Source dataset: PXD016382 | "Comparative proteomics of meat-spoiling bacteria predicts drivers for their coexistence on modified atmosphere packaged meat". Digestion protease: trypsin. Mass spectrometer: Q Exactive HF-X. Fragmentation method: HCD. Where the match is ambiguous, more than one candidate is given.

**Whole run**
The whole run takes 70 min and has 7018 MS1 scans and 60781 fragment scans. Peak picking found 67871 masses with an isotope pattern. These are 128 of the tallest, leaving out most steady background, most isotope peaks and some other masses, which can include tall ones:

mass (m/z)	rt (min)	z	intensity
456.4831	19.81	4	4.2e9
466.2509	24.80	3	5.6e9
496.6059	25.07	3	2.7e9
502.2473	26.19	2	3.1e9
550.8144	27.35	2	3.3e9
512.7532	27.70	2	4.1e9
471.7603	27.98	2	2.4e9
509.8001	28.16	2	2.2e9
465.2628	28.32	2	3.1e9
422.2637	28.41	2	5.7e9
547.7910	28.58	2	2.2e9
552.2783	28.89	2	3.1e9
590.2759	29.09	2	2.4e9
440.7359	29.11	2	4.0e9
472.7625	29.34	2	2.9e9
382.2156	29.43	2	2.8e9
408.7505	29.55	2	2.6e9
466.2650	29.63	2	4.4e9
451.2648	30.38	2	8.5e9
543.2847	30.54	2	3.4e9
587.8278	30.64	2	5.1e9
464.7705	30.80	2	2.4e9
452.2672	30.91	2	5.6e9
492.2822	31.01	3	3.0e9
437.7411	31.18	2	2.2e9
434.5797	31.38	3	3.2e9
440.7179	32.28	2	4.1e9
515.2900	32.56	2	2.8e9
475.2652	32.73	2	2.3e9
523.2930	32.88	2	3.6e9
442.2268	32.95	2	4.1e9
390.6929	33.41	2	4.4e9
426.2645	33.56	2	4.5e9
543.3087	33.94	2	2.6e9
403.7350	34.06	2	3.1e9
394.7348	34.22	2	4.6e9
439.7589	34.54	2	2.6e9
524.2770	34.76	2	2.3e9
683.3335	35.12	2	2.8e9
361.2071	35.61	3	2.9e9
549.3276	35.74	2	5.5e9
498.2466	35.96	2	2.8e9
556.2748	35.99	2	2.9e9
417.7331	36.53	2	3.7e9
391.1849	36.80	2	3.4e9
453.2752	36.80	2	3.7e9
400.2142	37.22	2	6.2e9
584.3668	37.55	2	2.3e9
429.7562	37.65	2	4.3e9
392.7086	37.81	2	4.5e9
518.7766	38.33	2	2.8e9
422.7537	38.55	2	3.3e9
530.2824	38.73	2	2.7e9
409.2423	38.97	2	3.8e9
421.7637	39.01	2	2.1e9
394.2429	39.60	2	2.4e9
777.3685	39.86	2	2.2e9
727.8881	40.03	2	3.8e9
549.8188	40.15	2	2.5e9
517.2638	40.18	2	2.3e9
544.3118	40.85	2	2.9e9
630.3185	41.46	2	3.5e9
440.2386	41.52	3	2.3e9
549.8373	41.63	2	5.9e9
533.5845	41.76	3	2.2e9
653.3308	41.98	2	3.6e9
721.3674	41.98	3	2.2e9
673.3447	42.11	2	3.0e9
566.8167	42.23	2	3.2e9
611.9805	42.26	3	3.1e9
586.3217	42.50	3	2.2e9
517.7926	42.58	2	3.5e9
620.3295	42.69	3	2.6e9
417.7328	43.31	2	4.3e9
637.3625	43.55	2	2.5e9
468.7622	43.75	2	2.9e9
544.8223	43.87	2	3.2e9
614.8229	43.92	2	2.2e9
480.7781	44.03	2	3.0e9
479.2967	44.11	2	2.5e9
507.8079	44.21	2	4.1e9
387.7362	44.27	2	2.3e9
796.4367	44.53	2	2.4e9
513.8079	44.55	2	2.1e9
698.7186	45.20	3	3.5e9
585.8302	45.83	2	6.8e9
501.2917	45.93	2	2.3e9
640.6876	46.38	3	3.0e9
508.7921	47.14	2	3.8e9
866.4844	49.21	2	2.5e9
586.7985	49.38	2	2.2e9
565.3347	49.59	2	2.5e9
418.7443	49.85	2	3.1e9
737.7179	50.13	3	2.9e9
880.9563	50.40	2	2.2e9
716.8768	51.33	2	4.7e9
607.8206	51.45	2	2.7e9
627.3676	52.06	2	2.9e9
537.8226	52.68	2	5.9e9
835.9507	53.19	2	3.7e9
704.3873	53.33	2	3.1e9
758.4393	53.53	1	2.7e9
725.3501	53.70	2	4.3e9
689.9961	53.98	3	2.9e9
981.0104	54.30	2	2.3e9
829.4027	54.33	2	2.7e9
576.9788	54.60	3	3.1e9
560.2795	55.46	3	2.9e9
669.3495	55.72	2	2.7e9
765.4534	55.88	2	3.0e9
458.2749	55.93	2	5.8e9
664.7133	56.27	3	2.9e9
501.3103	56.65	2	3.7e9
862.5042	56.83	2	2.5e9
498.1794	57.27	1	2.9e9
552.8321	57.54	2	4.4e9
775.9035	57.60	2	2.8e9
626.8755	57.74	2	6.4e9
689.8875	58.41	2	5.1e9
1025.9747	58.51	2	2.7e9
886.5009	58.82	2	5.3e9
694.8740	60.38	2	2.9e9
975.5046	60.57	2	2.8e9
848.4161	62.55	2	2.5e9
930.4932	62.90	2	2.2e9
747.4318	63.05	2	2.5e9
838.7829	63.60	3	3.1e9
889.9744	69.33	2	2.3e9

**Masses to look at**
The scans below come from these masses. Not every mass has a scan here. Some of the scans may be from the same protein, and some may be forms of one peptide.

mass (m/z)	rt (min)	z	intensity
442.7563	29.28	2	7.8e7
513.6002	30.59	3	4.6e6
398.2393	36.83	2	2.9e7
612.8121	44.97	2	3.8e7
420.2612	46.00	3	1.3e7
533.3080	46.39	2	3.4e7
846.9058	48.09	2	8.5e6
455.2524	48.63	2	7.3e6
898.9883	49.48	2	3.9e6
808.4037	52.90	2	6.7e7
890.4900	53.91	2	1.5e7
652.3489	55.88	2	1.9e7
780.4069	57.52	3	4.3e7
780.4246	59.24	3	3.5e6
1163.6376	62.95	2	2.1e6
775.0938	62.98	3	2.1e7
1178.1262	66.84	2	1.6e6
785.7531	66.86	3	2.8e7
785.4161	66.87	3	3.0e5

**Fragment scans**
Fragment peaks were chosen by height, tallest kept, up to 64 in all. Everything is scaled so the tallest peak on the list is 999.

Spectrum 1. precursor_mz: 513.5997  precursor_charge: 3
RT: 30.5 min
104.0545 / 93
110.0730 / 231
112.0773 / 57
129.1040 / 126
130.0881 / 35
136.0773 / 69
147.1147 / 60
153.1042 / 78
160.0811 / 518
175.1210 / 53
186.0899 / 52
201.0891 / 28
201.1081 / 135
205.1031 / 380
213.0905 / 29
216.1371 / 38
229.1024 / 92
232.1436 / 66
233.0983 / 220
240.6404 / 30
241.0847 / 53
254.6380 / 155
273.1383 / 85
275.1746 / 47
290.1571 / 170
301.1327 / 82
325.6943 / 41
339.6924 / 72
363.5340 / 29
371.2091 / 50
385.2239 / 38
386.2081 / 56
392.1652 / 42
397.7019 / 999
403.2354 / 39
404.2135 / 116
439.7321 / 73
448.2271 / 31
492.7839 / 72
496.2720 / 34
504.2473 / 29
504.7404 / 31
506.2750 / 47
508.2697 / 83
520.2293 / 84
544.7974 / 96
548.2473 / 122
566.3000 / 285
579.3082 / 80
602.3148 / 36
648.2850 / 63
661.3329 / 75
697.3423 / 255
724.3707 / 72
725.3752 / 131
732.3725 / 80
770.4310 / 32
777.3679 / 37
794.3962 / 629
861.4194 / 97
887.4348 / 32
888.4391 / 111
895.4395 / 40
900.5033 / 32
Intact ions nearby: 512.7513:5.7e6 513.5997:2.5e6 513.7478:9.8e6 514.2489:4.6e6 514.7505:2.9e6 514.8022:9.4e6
What each peak is:
175.1210	y1+
232.1436	y2+
548.2473	y5+
661.3329	y6+
732.3725	y7+
861.4194	y8+
371.2091	b3+
508.2697	b4+
254.6380	b4++
579.3082	b5+
290.1571	b5++
339.6924	b6++
404.2135	b7++
439.7321	b8++
496.2720	b9++
386.2081	int. ALSN
110.0730	imm H
Candidate sequences:
1. RVDHAVEALSNDGR (99%)
Further peaks fit a co-eluting peptide: MTPMYQQK (2+, m/z 513.75): y1+ 147.1147, b2+ 233.0983, y2+ 275.1746, y3+ 403.2354, y4+ 566.3000, y5+ 697.3423, y6+ 794.3962, y7+ 895.4395

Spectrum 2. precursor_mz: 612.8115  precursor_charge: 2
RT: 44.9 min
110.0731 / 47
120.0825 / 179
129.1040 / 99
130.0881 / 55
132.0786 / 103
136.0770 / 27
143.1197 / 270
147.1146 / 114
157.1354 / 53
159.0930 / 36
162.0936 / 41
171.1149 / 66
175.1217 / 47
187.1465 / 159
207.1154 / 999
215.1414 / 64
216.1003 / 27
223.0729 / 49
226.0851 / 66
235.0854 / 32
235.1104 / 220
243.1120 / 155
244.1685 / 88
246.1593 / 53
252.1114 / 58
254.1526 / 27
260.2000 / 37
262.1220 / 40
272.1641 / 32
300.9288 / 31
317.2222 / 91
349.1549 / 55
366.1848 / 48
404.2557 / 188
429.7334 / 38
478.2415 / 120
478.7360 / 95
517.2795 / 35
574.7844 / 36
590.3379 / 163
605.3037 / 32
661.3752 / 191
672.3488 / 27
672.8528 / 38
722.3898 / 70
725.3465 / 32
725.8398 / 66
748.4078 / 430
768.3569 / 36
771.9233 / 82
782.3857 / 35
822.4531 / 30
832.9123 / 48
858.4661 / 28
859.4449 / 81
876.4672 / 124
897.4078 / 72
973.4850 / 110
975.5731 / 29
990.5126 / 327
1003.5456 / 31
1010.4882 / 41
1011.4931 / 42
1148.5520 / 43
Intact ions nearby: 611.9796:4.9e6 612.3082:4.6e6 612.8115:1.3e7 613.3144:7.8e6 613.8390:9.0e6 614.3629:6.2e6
What each peak is:
147.1146	y1+
260.2000	y2+
317.2222	y3+
404.2557	y4+
590.3379	y5+
661.3752	y6+
748.4078	y7+
876.4672	y8+
990.5126	y9+
235.1104	b2+
349.1549	b3+
129.1040	y1-H2O+
130.0881	y1-NH3+
859.4449	y8-NH3+
429.7334	y8-H2O++
973.4850	y9-NH3+
207.1154	a2+
216.1003	int. QS
243.1120	int. NQ
262.1220	int. FN
120.0825	imm F
159.0930	imm W
Candidate sequences:
1. SFNQSAWSGLK (99%)
Further peaks fit a co-eluting peptide: GITINTSHIEYETEAR (3+, m/z 611.98): b2+ 171.1149, y1+ 175.1217, y2+ 246.1593, b3+ 272.1641, y6+ 768.3569, y7+ 897.4078, y8+ 1010.4882

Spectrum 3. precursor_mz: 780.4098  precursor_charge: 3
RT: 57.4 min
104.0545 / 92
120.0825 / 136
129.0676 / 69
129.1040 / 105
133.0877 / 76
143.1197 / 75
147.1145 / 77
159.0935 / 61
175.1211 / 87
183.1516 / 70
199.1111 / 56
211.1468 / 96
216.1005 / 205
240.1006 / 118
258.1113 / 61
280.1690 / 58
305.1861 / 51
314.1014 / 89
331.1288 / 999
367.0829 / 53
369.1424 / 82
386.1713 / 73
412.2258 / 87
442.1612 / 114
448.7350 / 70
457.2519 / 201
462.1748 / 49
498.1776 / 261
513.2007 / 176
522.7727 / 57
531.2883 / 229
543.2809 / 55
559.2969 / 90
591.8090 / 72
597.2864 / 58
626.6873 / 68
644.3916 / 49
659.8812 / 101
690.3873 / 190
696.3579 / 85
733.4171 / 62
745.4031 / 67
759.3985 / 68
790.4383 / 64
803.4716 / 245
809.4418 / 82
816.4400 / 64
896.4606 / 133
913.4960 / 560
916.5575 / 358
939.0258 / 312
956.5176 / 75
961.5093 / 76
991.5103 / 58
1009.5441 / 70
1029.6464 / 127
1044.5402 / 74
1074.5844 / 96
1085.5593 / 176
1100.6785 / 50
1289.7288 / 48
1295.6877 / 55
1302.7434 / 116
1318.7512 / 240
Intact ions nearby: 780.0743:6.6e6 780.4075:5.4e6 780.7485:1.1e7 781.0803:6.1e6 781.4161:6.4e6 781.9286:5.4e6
What each peak is:
175.1211	y1+
745.4031	y7+
816.4400	y8+
913.4960	y9+
457.2519	y9++
1044.5402	y10+
522.7727	y10++
597.2864	b5+
696.3579	b6+
809.4418	b7+
956.5176	b8+
1085.5593	b9+
543.2809	b9++
591.8090	b10++
1295.6877	b11+
896.4606	y9-NH3+
448.7350	y9-NH3++
104.0545	imm M
120.0825	imm F
Candidate sequences:
1. MTNHIVLFEPLMPANTGNIAR (90%)
Further peaks fit a co-eluting peptide: TNDMPTVNFPVIIHDIPEGTK (3+, m/z 780.06): y1+ 147.1145, b2+ 216.1005, y3+ 305.1861, b3+ 331.1288, y7+ 759.3985, y9+ 1009.5441, y12+ 1318.7512

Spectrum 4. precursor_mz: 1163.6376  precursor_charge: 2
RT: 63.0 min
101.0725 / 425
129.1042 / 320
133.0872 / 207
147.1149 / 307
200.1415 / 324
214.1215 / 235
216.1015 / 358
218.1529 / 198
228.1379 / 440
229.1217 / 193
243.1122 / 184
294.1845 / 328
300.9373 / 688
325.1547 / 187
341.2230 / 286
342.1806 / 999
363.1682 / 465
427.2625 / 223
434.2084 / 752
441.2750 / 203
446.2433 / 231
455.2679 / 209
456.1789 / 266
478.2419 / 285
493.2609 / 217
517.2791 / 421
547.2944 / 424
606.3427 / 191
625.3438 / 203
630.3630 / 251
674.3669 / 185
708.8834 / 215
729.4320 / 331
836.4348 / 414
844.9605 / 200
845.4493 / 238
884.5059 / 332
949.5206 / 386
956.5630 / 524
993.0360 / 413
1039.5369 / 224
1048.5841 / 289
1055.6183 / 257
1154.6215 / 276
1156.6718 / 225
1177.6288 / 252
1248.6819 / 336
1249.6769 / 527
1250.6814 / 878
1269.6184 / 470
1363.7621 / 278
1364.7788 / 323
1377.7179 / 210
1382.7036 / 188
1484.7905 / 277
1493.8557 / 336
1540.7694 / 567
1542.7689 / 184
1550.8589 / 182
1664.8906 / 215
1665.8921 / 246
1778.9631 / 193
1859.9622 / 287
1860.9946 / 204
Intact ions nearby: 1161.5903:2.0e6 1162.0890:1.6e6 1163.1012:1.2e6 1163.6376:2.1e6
What each peak is:
147.1149	y1+
294.1845	y2+
625.3438	y5+
1249.6769	y11+
216.1015	b2+
363.1682	b3+
434.2084	b4+
547.2944	b5+
129.1042	y1-H2O+
1154.6215	b11-NH3+
1250.6814	y11+ isotope
Candidate sequences:
1. TNFAIIDSVIPDKNVASLMFK as its M+3 isotope (80%)
2. TNFAIIDSVIPDKN[Deamidated]VASLMFK as its M+2 isotope (5%)

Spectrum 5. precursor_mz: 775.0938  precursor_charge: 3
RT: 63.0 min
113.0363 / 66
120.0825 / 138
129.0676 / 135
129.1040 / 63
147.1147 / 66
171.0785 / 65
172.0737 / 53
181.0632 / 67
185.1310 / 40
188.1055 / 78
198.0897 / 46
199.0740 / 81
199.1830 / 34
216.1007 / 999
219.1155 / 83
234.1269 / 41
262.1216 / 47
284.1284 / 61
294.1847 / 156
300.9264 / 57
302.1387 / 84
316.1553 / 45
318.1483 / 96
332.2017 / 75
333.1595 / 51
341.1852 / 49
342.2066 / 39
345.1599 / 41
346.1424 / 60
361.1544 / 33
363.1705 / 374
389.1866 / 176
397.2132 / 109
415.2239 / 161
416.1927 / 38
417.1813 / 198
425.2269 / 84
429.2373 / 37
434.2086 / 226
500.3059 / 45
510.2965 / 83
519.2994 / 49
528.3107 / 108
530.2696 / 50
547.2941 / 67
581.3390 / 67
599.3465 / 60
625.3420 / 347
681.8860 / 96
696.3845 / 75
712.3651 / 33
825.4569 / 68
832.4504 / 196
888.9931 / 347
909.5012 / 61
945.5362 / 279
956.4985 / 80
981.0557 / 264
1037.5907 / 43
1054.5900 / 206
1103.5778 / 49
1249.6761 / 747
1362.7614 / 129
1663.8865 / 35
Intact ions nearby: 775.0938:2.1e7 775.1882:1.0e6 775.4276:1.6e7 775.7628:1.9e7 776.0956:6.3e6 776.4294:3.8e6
What each peak is:
147.1147	y1+
294.1847	y2+
425.2269	y3+
625.3420	y5+
696.3845	y6+
909.5012	y8+
1037.5907	y9+
519.2994	y9++
1249.6761	y11+
1362.7614	y12+
681.8860	y12++
1663.8865	y15+
832.4504	y15++
888.9931	y16++
945.5362	y17++
981.0557	y18++
1054.5900	y19++
216.1007	b2+
363.1705	b3+
434.2086	b4+
547.2941	b5+
129.1040	y1-H2O+
510.2965	y9-H2O++
198.0897	b2-H2O+
199.0740	b2-NH3+
345.1599	b3-H2O+
346.1424	b3-NH3+
417.1813	b4-NH3+
530.2696	b5-NH3+
188.1055	a2+
185.1310	int. AI
219.1155	int. FA
234.1269	int. NF-CO
262.1216	int. NF
284.1284	int. DSV-H2O
302.1387	int. DSV
316.1553	int. IDS
332.2017	int. FAI
333.1595	int. NFA
341.1852	int. PDK
342.2066	int. IID
415.2239	int. IDSV
429.2373	int. IIDS
120.0825	imm F
Candidate sequences:
1. TNFAIIDSVIPDKNVASLMFK (99%)

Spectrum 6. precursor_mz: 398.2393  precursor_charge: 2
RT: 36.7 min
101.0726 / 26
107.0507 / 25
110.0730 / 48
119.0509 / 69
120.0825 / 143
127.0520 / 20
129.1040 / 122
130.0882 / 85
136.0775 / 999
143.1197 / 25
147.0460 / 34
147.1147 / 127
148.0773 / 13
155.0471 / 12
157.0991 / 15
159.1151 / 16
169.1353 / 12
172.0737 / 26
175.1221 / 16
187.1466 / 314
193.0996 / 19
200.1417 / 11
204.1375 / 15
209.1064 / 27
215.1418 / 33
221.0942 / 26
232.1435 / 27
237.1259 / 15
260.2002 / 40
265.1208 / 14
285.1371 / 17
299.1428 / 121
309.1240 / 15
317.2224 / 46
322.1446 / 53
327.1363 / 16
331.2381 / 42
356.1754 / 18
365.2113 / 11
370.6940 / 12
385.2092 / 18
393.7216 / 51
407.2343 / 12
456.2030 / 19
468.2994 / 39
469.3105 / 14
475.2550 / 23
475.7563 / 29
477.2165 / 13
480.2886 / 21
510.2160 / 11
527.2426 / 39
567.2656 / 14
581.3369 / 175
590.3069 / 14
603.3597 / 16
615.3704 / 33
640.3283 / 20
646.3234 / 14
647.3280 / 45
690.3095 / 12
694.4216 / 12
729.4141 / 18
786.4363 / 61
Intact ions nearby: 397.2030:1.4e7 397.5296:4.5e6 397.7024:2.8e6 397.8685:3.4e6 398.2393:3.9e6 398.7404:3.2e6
What each peak is:
147.1147	y1+
260.2002	y2+
317.2224	y3+
480.2886	y4+
581.3369	y5+
694.4216	y6+
215.1418	b2+
129.1040	y1-H2O+
130.0882	y1-NH3+
187.1466	a2+
193.0996	int. YG-CO
221.0942	int. YG
237.1259	int. TY-CO
265.1208	int. TY
322.1446	int. TYG
136.0775	imm Y
Candidate sequences:
1. TITYGLK (99%)

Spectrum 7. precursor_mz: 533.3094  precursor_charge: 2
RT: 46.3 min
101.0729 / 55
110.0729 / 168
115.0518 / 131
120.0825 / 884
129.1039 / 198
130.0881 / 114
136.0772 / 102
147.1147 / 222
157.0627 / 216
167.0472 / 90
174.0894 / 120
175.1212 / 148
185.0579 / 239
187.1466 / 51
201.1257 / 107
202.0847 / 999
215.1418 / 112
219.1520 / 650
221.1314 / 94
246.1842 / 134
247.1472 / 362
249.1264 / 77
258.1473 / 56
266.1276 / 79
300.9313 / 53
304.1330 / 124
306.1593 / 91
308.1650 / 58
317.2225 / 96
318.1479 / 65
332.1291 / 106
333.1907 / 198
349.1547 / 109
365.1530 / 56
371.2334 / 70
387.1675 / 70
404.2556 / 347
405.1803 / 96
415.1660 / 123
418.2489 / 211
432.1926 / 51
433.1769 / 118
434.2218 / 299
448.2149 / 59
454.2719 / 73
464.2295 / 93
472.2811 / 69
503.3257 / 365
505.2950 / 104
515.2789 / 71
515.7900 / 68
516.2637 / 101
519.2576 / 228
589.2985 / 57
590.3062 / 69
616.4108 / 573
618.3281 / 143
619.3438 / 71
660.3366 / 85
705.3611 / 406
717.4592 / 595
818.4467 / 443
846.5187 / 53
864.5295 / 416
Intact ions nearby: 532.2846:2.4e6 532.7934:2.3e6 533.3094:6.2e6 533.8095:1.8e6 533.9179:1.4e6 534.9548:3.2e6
What each peak is:
147.1147	y1+
246.1842	y2+
317.2225	y3+
404.2556	y4+
503.3257	y5+
616.4108	y6+
717.4592	y7+
864.5295	y8+
202.0847	b2+
349.1547	b3+
129.1039	y1-H2O+
130.0881	y1-NH3+
846.5187	y8-H2O+
185.0579	b2-NH3+
332.1291	b3-NH3+
432.1926	b4-H2O+
433.1769	b4-NH3+
174.0894	a2+
187.1466	int. TL-CO
215.1418	int. TL
221.1314	int. FT-CO
249.1264	int. FT
258.1473	int. VSA
371.2334	int. LVSA
120.0825	imm F
Candidate sequences:
1. SNFTLVSAVK (99%)
Further peaks fit a co-eluting peptide: FVLSVADTGR (2+, m/z 532.80): y1+ 175.1212, b2+ 247.1472, y3+ 333.1907, y5+ 519.2576, y6+ 618.3281, y7+ 705.3611, y8+ 818.4467

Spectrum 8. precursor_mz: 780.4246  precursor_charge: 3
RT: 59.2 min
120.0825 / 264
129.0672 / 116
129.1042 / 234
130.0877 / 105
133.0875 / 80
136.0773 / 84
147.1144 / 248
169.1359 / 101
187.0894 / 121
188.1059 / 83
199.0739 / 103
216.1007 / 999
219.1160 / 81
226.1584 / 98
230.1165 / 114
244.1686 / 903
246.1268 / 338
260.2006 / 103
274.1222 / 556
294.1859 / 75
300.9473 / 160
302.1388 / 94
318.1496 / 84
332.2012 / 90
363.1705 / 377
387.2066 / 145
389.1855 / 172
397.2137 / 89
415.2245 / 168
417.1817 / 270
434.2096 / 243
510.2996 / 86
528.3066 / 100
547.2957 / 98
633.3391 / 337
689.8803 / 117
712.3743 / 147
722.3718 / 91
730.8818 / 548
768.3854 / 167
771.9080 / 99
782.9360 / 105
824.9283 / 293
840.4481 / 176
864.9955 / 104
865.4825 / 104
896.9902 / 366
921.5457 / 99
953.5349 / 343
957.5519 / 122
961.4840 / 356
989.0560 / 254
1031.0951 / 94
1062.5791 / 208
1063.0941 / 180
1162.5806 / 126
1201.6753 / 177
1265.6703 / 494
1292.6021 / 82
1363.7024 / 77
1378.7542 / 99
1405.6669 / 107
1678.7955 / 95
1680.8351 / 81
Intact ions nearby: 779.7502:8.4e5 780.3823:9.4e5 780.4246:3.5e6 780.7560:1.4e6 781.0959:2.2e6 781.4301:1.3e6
Compared with scan 5, this peptide measures about 15.99 Da heavier. Shared peaks include scan 5's b2+, b3+, b4+, b5+, y1+ and y2+. Moved by the same mass, divided by the ion's charge: scan 5's y6+ to 712.3743, y11+ to 1265.6703, y12+ to 1378.7542, y12++ to 689.8803, y15++ to 840.4481.
What each peak is:
147.1144	y1+
294.1859	y2+
712.3743	y6+
1265.6703	y11+
633.3391	y11++
1378.7542	y12+
689.8803	y12++
782.9360	y14++
840.4481	y15++
896.9902	y16++
953.5349	y17++
989.0560	y18++
1062.5791	y19++
216.1007	b2+
363.1705	b3+
434.2096	b4+
547.2957	b5+
129.1042	y1-H2O+
130.0877	y1-NH3+
1201.6753	y11-CH4SO+
864.9955	y16-CH4SO++
199.0739	b2-NH3+
417.1817	b4-NH3+
188.1059	a2+
219.1160	int. FA
302.1388	int. DSV
332.2012	int. FAI
415.2245	int. IDSV
120.0825	imm F
Candidate sequences:
1. TNFAIIDSVIPDKNVASLM[Oxidation]FK (99%)

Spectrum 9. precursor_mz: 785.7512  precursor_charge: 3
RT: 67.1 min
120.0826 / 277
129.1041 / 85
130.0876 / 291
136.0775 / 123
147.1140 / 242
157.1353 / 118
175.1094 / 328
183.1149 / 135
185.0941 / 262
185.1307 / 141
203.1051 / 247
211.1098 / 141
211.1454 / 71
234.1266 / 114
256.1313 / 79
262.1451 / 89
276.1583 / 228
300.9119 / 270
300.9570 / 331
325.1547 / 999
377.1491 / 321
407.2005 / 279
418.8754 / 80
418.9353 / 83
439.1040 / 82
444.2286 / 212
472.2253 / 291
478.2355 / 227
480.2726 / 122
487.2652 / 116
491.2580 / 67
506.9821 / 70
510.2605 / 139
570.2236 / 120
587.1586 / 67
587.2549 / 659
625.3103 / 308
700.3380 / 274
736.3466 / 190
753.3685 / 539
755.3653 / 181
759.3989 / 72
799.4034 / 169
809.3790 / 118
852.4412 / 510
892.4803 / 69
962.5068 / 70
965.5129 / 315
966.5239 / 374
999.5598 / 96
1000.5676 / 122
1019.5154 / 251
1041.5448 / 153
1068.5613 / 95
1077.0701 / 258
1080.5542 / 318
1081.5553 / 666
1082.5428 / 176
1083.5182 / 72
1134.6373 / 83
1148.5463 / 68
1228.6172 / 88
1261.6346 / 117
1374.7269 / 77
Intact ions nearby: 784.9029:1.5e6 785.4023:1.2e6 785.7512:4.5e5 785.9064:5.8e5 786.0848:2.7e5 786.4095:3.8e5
What each peak is:
147.1140	y1+
262.1451	y2+
809.3790	y7+
1019.5154	y9+
510.2605	y9++
1148.5463	y10+
1261.6346	y11+
1374.7269	y12+
962.5068	y17++
1041.5448	y19++
1077.0701	y20++
203.1051	b2+
491.2580	b10++
129.1041	y1-H2O+
130.0876	y1-NH3+
1068.5613	y20-NH3++
185.0941	b2-H2O+
256.1313	b3-H2O+
175.1094	a2+
120.0826	imm F
Candidate sequences:
1. TTAGTDAILHLIEPLGFDLDDK (90%)

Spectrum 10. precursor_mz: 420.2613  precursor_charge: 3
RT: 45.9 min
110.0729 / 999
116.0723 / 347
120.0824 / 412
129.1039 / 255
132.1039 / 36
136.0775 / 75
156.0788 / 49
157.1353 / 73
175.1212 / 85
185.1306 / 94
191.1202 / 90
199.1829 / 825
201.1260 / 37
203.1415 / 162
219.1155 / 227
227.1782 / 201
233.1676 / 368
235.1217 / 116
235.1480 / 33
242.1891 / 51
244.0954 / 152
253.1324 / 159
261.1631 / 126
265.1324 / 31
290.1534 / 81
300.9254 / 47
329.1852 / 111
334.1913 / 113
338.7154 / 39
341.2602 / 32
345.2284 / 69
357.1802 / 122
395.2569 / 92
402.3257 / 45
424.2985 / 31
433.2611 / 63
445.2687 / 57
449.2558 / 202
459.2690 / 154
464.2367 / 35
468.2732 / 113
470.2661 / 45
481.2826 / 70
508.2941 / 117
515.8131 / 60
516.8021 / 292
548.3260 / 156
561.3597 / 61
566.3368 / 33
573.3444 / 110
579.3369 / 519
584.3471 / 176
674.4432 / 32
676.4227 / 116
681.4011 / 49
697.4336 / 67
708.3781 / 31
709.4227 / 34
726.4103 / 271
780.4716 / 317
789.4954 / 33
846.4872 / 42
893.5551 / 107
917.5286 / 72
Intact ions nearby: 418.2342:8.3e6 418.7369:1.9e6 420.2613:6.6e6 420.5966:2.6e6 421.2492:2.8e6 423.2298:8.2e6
What each peak is:
116.0723	y1+
253.1324	y2+
449.2558	y4+
548.3260	y5+
676.4227	y6+
338.7154	y6++
395.2569	y7++
481.2826	y9++
516.8021	y10++
573.3444	y11++
227.1782	b2+
470.2661	b5+
235.1217	y2-H2O+
334.1913	y3-H2O+
199.1829	a2+
244.0954	int. AGD
341.2602	int. IKV
357.1802	int. IAGD
424.2985	int. KVPV
433.2611	int. VPVH
110.0729	imm H
Candidate sequences:
1. IIAGDIKVPVHP (99%)

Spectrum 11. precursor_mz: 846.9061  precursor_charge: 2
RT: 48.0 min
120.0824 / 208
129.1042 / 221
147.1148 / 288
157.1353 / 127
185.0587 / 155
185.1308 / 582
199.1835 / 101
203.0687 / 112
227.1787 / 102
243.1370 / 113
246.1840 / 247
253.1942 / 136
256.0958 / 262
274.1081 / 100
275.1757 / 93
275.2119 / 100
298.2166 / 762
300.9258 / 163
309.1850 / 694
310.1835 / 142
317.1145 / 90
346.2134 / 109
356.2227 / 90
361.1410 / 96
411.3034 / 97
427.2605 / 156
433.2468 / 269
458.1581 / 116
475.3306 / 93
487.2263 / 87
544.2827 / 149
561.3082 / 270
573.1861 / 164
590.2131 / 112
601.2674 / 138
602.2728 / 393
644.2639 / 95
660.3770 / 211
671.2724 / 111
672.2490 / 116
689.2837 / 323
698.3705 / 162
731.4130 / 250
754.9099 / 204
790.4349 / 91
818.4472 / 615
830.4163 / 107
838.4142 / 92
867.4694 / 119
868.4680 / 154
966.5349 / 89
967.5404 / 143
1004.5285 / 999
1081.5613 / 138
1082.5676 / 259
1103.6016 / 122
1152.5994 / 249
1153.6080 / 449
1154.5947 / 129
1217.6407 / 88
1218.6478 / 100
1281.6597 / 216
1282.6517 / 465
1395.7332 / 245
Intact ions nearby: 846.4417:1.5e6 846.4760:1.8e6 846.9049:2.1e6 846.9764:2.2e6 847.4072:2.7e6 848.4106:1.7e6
What each peak is:
147.1148	y1+
275.1757	y2+
346.2134	y3+
433.2468	y4+
561.3082	y5+
660.3770	y6+
731.4130	y7+
818.4472	y8+
1004.5285	y9+
1103.6016	y10+
1217.6407	y11+
203.0687	b2+
274.1081	b3+
361.1410	b4+
590.2131	b6+
689.2837	b7+
129.1042	y1-H2O+
544.2827	y5-NH3+
185.0587	b2-H2O+
256.0958	b3-H2O+
458.1581	b5-H2O+
573.1861	b6-NH3+
671.2724	b7-H2O+
317.1145	int. SDN
1218.6478	y11+ isotope
Candidate sequences:
1. DSASDNVWSAVQSAQK (99%)
Further peaks fit a co-eluting peptide: LALLEADVNYDTVKK (2+, m/z 846.48): b2+ 185.1308, y2+ 275.2119, b3+ 298.2166, b4+ 411.3034, y4+ 475.3306, y7+ 867.4694, y8+ 966.5349, y9+ 1081.5613, y10+ 1152.5994

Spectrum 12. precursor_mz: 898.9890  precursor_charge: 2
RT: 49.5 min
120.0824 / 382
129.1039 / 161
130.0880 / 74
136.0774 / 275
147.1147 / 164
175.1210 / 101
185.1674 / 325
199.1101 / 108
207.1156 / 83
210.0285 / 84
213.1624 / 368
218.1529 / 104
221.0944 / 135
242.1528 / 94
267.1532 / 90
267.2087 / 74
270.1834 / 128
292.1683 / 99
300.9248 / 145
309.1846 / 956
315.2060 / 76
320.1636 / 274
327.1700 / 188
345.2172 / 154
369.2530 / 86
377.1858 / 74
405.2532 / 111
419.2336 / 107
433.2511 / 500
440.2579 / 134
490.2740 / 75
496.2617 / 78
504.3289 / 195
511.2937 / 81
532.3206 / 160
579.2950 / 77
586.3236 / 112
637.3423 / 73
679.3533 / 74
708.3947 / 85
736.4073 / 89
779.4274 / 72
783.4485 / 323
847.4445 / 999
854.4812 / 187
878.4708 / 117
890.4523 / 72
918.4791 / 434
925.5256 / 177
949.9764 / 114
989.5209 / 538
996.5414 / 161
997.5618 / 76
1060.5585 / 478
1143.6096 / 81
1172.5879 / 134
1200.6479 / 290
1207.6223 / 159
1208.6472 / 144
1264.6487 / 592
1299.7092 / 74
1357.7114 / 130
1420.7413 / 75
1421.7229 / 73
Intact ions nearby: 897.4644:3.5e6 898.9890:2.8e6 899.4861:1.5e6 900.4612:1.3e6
What each peak is:
147.1147	y1+
218.1529	y2+
679.3533	y6+
847.4445	y8+
918.4791	y9+
989.5209	y10+
1060.5585	y11+
1207.6223	y12+
1420.7413	y15+
213.1624	b2+
433.2511	b4+
532.3206	b5+
736.4073	b7+
1264.6487	b13+
129.1039	y1-H2O+
130.0880	y1-NH3+
783.4485	y8-CH4SO+
854.4812	y9-CH4SO+
925.5256	y10-CH4SO+
1200.6479	y13-CH4SO+
185.1674	a2+
405.2532	a4+
221.0944	int. YG
320.1636	int. VYG
377.1858	int. YGVG
419.2336	int. VYGV
120.0824	imm F
136.0774	imm Y
Candidate sequences:
1. LVYGVGFAAAPAM[Oxidation]NTVAK as its M+1 isotope (99%)

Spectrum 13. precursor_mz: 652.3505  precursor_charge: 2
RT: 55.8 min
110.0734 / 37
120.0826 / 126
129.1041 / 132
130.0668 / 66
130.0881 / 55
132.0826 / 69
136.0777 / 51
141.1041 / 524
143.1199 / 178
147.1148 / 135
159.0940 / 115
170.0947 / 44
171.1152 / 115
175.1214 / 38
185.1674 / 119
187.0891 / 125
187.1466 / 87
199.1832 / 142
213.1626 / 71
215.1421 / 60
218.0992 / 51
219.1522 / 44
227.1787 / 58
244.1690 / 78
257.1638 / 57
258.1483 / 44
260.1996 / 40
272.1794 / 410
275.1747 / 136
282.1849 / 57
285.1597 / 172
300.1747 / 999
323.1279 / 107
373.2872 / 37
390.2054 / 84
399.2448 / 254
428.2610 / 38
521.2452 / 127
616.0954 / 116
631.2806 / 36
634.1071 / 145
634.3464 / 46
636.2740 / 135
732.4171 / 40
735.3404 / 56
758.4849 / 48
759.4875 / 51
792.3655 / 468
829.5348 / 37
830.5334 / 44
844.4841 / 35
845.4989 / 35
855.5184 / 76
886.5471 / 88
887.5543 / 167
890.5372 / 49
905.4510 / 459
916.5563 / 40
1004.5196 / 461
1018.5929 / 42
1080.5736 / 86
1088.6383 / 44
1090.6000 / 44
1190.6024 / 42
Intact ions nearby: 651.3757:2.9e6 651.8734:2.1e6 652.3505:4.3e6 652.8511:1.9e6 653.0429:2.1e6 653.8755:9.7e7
What each peak is:
147.1148	y1+
275.1747	y2+
390.2054	y3+
521.2452	y4+
636.2740	y5+
735.3404	y6+
792.3655	y7+
905.4510	y8+
1004.5196	y9+
1190.6024	y10+
300.1747	b2+
399.2448	b3+
129.1041	y1-H2O+
130.0881	y1-NH3+
257.1638	y2-H2O+
258.1483	y2-NH3+
272.1794	a2+
185.1674	int. VI-CO
213.1626	int. VI
159.0940	imm W
Candidate sequences:
1. IWVIGVDMDQK (99%)
Further peaks fit a co-eluting peptide: GINMGAANSILIK (2+, m/z 651.37): b2+ 171.1152, y2+ 260.1996, b3+ 285.1597, y3+ 373.2872, y7+ 758.4849, y9+ 886.5471

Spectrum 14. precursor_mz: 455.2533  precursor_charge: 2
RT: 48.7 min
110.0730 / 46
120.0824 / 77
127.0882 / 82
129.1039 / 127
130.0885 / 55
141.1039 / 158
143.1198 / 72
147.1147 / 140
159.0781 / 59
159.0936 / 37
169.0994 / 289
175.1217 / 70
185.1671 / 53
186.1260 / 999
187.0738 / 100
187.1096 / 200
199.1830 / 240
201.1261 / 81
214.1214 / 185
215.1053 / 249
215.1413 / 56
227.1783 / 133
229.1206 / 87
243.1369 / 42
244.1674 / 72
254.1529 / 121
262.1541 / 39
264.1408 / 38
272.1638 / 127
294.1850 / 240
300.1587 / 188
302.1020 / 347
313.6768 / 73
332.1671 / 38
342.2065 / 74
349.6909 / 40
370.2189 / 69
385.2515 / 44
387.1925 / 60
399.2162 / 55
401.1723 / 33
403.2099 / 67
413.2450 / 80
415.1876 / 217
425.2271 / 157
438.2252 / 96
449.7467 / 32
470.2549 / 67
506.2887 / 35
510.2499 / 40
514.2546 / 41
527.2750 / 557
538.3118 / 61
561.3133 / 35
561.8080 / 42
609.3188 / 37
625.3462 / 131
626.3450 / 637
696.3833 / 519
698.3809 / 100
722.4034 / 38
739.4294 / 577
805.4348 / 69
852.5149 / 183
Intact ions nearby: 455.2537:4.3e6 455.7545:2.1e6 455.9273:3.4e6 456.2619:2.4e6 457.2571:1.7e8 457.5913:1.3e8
Relative to scan 5, this peptide measures about 1413.77 Da lighter. Recurring here: scan 5's y1+, y2+, y3+, y5+ and y6+.
What each peak is:
147.1147	y1+
294.1850	y2+
425.2271	y3+
538.3118	y4+
625.3462	y5+
696.3833	y6+
214.1214	b2+
129.1039	y1-H2O+
130.0885	y1-NH3+
186.1260	a2+
254.1529	int. ASL-H2O
272.1638	int. ASL
332.1671	int. SLM
120.0824	imm F
Candidate sequences:
1. NVASLMFK (99%)
Further peaks fit a co-eluting peptide: VDADLIIVGAHSR (3+, m/z 455.93): y1+ 175.1217, b2+ 215.1053, y2+ 262.1541, y3+ 399.2162, b4+ 401.1723, y4+ 470.2549, b5+ 514.2546, y5+ 527.2750, y6+ 626.3450, y7+ 739.4294, y8+ 852.5149

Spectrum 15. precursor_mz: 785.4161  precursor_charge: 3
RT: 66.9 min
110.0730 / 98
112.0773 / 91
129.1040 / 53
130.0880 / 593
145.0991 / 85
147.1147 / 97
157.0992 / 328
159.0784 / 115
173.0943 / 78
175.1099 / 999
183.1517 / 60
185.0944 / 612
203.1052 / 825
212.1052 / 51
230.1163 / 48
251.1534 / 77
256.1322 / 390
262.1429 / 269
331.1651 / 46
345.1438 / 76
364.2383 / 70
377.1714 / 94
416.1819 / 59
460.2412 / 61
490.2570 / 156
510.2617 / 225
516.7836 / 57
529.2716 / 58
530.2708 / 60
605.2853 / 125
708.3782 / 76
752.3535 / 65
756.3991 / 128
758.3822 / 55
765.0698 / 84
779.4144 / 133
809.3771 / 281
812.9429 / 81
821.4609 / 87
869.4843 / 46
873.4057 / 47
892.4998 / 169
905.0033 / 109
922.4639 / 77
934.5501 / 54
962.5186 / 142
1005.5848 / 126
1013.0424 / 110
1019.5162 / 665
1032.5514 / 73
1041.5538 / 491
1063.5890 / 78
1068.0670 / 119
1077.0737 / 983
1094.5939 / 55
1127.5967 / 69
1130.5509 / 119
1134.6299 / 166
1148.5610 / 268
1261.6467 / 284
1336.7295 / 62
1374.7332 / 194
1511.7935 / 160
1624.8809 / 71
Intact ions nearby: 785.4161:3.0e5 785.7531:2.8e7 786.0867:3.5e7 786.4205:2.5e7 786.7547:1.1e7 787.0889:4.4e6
What each peak is:
147.1147	y1+
262.1429	y2+
377.1714	y3+
490.2570	y4+
605.2853	y5+
752.3535	y6+
809.3771	y7+
922.4639	y8+
1019.5162	y9+
510.2617	y9++
1148.5610	y10+
1261.6467	y11+
1374.7332	y12+
1511.7935	y13+
756.3991	y13++
1624.8809	y14+
812.9429	y14++
869.4843	y15++
905.0033	y16++
203.1052	b2+
331.1651	b4+
129.1040	y1-H2O+
130.0880	y1-NH3+
1130.5509	y10-H2O+
1032.5514	y19-NH3++
1068.0670	y20-NH3++
185.0944	b2-H2O+
256.1322	b3-H2O+
962.5186	b10-H2O+
175.1099	a2+
779.4144	precursor-H2O+++
145.0991	int. TA-CO
159.0784	int. GT
173.0943	int. TA
212.1052	int. TAG-H2O
230.1163	int. TAG
251.1534	int. LH
364.2383	int. ILH
530.2708	int. PLGFD
110.0730	imm H
Candidate sequences:
1. TTAGTNAILHLIEPLGFDLDDK (90%)

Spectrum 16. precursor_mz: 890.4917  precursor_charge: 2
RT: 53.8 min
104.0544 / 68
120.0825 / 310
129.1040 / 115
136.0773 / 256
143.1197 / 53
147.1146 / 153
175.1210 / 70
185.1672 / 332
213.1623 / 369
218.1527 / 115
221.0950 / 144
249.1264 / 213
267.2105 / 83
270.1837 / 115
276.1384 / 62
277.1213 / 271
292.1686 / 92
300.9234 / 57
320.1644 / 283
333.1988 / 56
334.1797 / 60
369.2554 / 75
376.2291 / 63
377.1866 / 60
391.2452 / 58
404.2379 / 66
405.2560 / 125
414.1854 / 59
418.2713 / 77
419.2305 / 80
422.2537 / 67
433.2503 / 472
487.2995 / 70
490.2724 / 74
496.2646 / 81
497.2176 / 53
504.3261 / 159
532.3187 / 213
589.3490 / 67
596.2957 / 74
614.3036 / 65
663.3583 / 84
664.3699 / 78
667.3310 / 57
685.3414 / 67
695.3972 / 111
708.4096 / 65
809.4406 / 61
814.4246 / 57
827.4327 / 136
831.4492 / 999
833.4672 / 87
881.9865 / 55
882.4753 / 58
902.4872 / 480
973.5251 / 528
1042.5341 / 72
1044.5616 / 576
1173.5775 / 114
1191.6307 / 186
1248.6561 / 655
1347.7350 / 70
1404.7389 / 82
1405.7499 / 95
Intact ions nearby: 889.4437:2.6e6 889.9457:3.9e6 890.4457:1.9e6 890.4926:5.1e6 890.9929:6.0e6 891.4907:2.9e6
What each peak is:
147.1146	y1+
218.1527	y2+
418.2713	y4+
663.3583	y6+
831.4492	y8+
902.4872	y9+
973.5251	y10+
1044.5616	y11+
1191.6307	y12+
1347.7350	y14+
1404.7389	y15+
213.1623	b2+
376.2291	b3+
433.2503	b4+
532.3187	b5+
1248.6561	b13+
129.1040	y1-H2O+
814.4246	y8-NH3+
185.1672	a2+
405.2560	a4+
504.3261	a5+
221.0950	int. YG
276.1384	int. GFA
320.1644	int. VYG
377.1866	int. YGVG
414.1854	int. PAMN
419.2305	int. VYGV
614.3036	int. PAMNTV
104.0544	imm M
120.0825	imm F
136.0773	imm Y
1405.7499	y15+ isotope
Candidate sequences:
1. LVYGVGFAAAPAMNTVAK (99%)

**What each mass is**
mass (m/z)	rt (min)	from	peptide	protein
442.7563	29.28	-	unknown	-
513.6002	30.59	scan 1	RVDHAVEALSNDGR	BMP family ABC transporter substrate-binding protein (A0AB35FXU1)
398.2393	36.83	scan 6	TITYGLK	BMP family ABC transporter substrate-binding protein (A0AB35FXU1)
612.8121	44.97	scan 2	SFNQSAWSGLK	BMP family ABC transporter substrate-binding protein (A0AB35FXU1)
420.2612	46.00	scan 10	IIAGDIKVPVHP	BMP family ABC transporter substrate-binding protein (A0AB35FXU1)
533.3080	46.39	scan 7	SNFTLVSAVK	BMP family ABC transporter substrate-binding protein (A0AB35FXU1)
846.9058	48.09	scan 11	DSASDNVWSAVQSAQK	BMP family ABC transporter substrate-binding protein (A0AB35FXU1)
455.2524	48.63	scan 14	NVASLMFK	BMP family ABC transporter substrate-binding protein (A0AB35FXU1)
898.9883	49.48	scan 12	LVYGVGFAAAPAM[Oxidation]NTVAK as its M+1 isotope	BMP family ABC transporter substrate-binding protein (A0AB35FXU1)
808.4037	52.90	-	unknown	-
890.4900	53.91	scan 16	LVYGVGFAAAPAMNTVAK	BMP family ABC transporter substrate-binding protein (A0AB35FXU1)
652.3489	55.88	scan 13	IWVIGVDMDQK	BMP family ABC transporter substrate-binding protein (A0AB35FXU1)
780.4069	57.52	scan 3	MTNHIVLFEPLMPANTGNIAR	Putative tRNA (cytidine(34)-2'-O)-methyltransferase (A0AB35FYV3)
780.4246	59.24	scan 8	TNFAIIDSVIPDKNVASLM[Oxidation]FK	BMP family ABC transporter substrate-binding protein (A0AB35FXU1)
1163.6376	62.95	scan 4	TNFAIIDSVIPDKNVASLMFK as its M+3 isotope (uncertain)	BMP family ABC transporter substrate-binding protein (A0AB35FXU1)
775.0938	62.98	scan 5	TNFAIIDSVIPDKNVASLMFK	BMP family ABC transporter substrate-binding protein (A0AB35FXU1)
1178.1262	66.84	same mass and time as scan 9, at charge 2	TTAGTDAILHLIEPLGFDLDDK	Putative tRNA (cytidine(34)-2'-O)-methyltransferase (A0AB35FYV3)
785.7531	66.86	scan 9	TTAGTDAILHLIEPLGFDLDDK	Putative tRNA (cytidine(34)-2'-O)-methyltransferase (A0AB35FYV3)
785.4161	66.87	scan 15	TTAGTNAILHLIEPLGFDLDDK	a variant or close relative of Putative tRNA (cytidine(34)-2'-O)-methyltransferase (A0AB35FYV3)

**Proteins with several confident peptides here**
- Scans 1, 2, 4, 5, 6, 7, 8, 10, 11, 12, 13, 14 and 16: 10 peptides of BMP family ABC transporter substrate-binding protein (KII88_01925, A0AB35FXU1). These scans cover residues 53-63, 103-120, 125-145, 256-266, 279-302, 311-317, 326-341 and 343-354 of its 354 residues.
- Scans 3, 9 and 15: 3 peptides of Putative tRNA (cytidine(34)-2'-O)-methyltransferase (KII88_04310, A0AB35FYV3) or of its close relatives.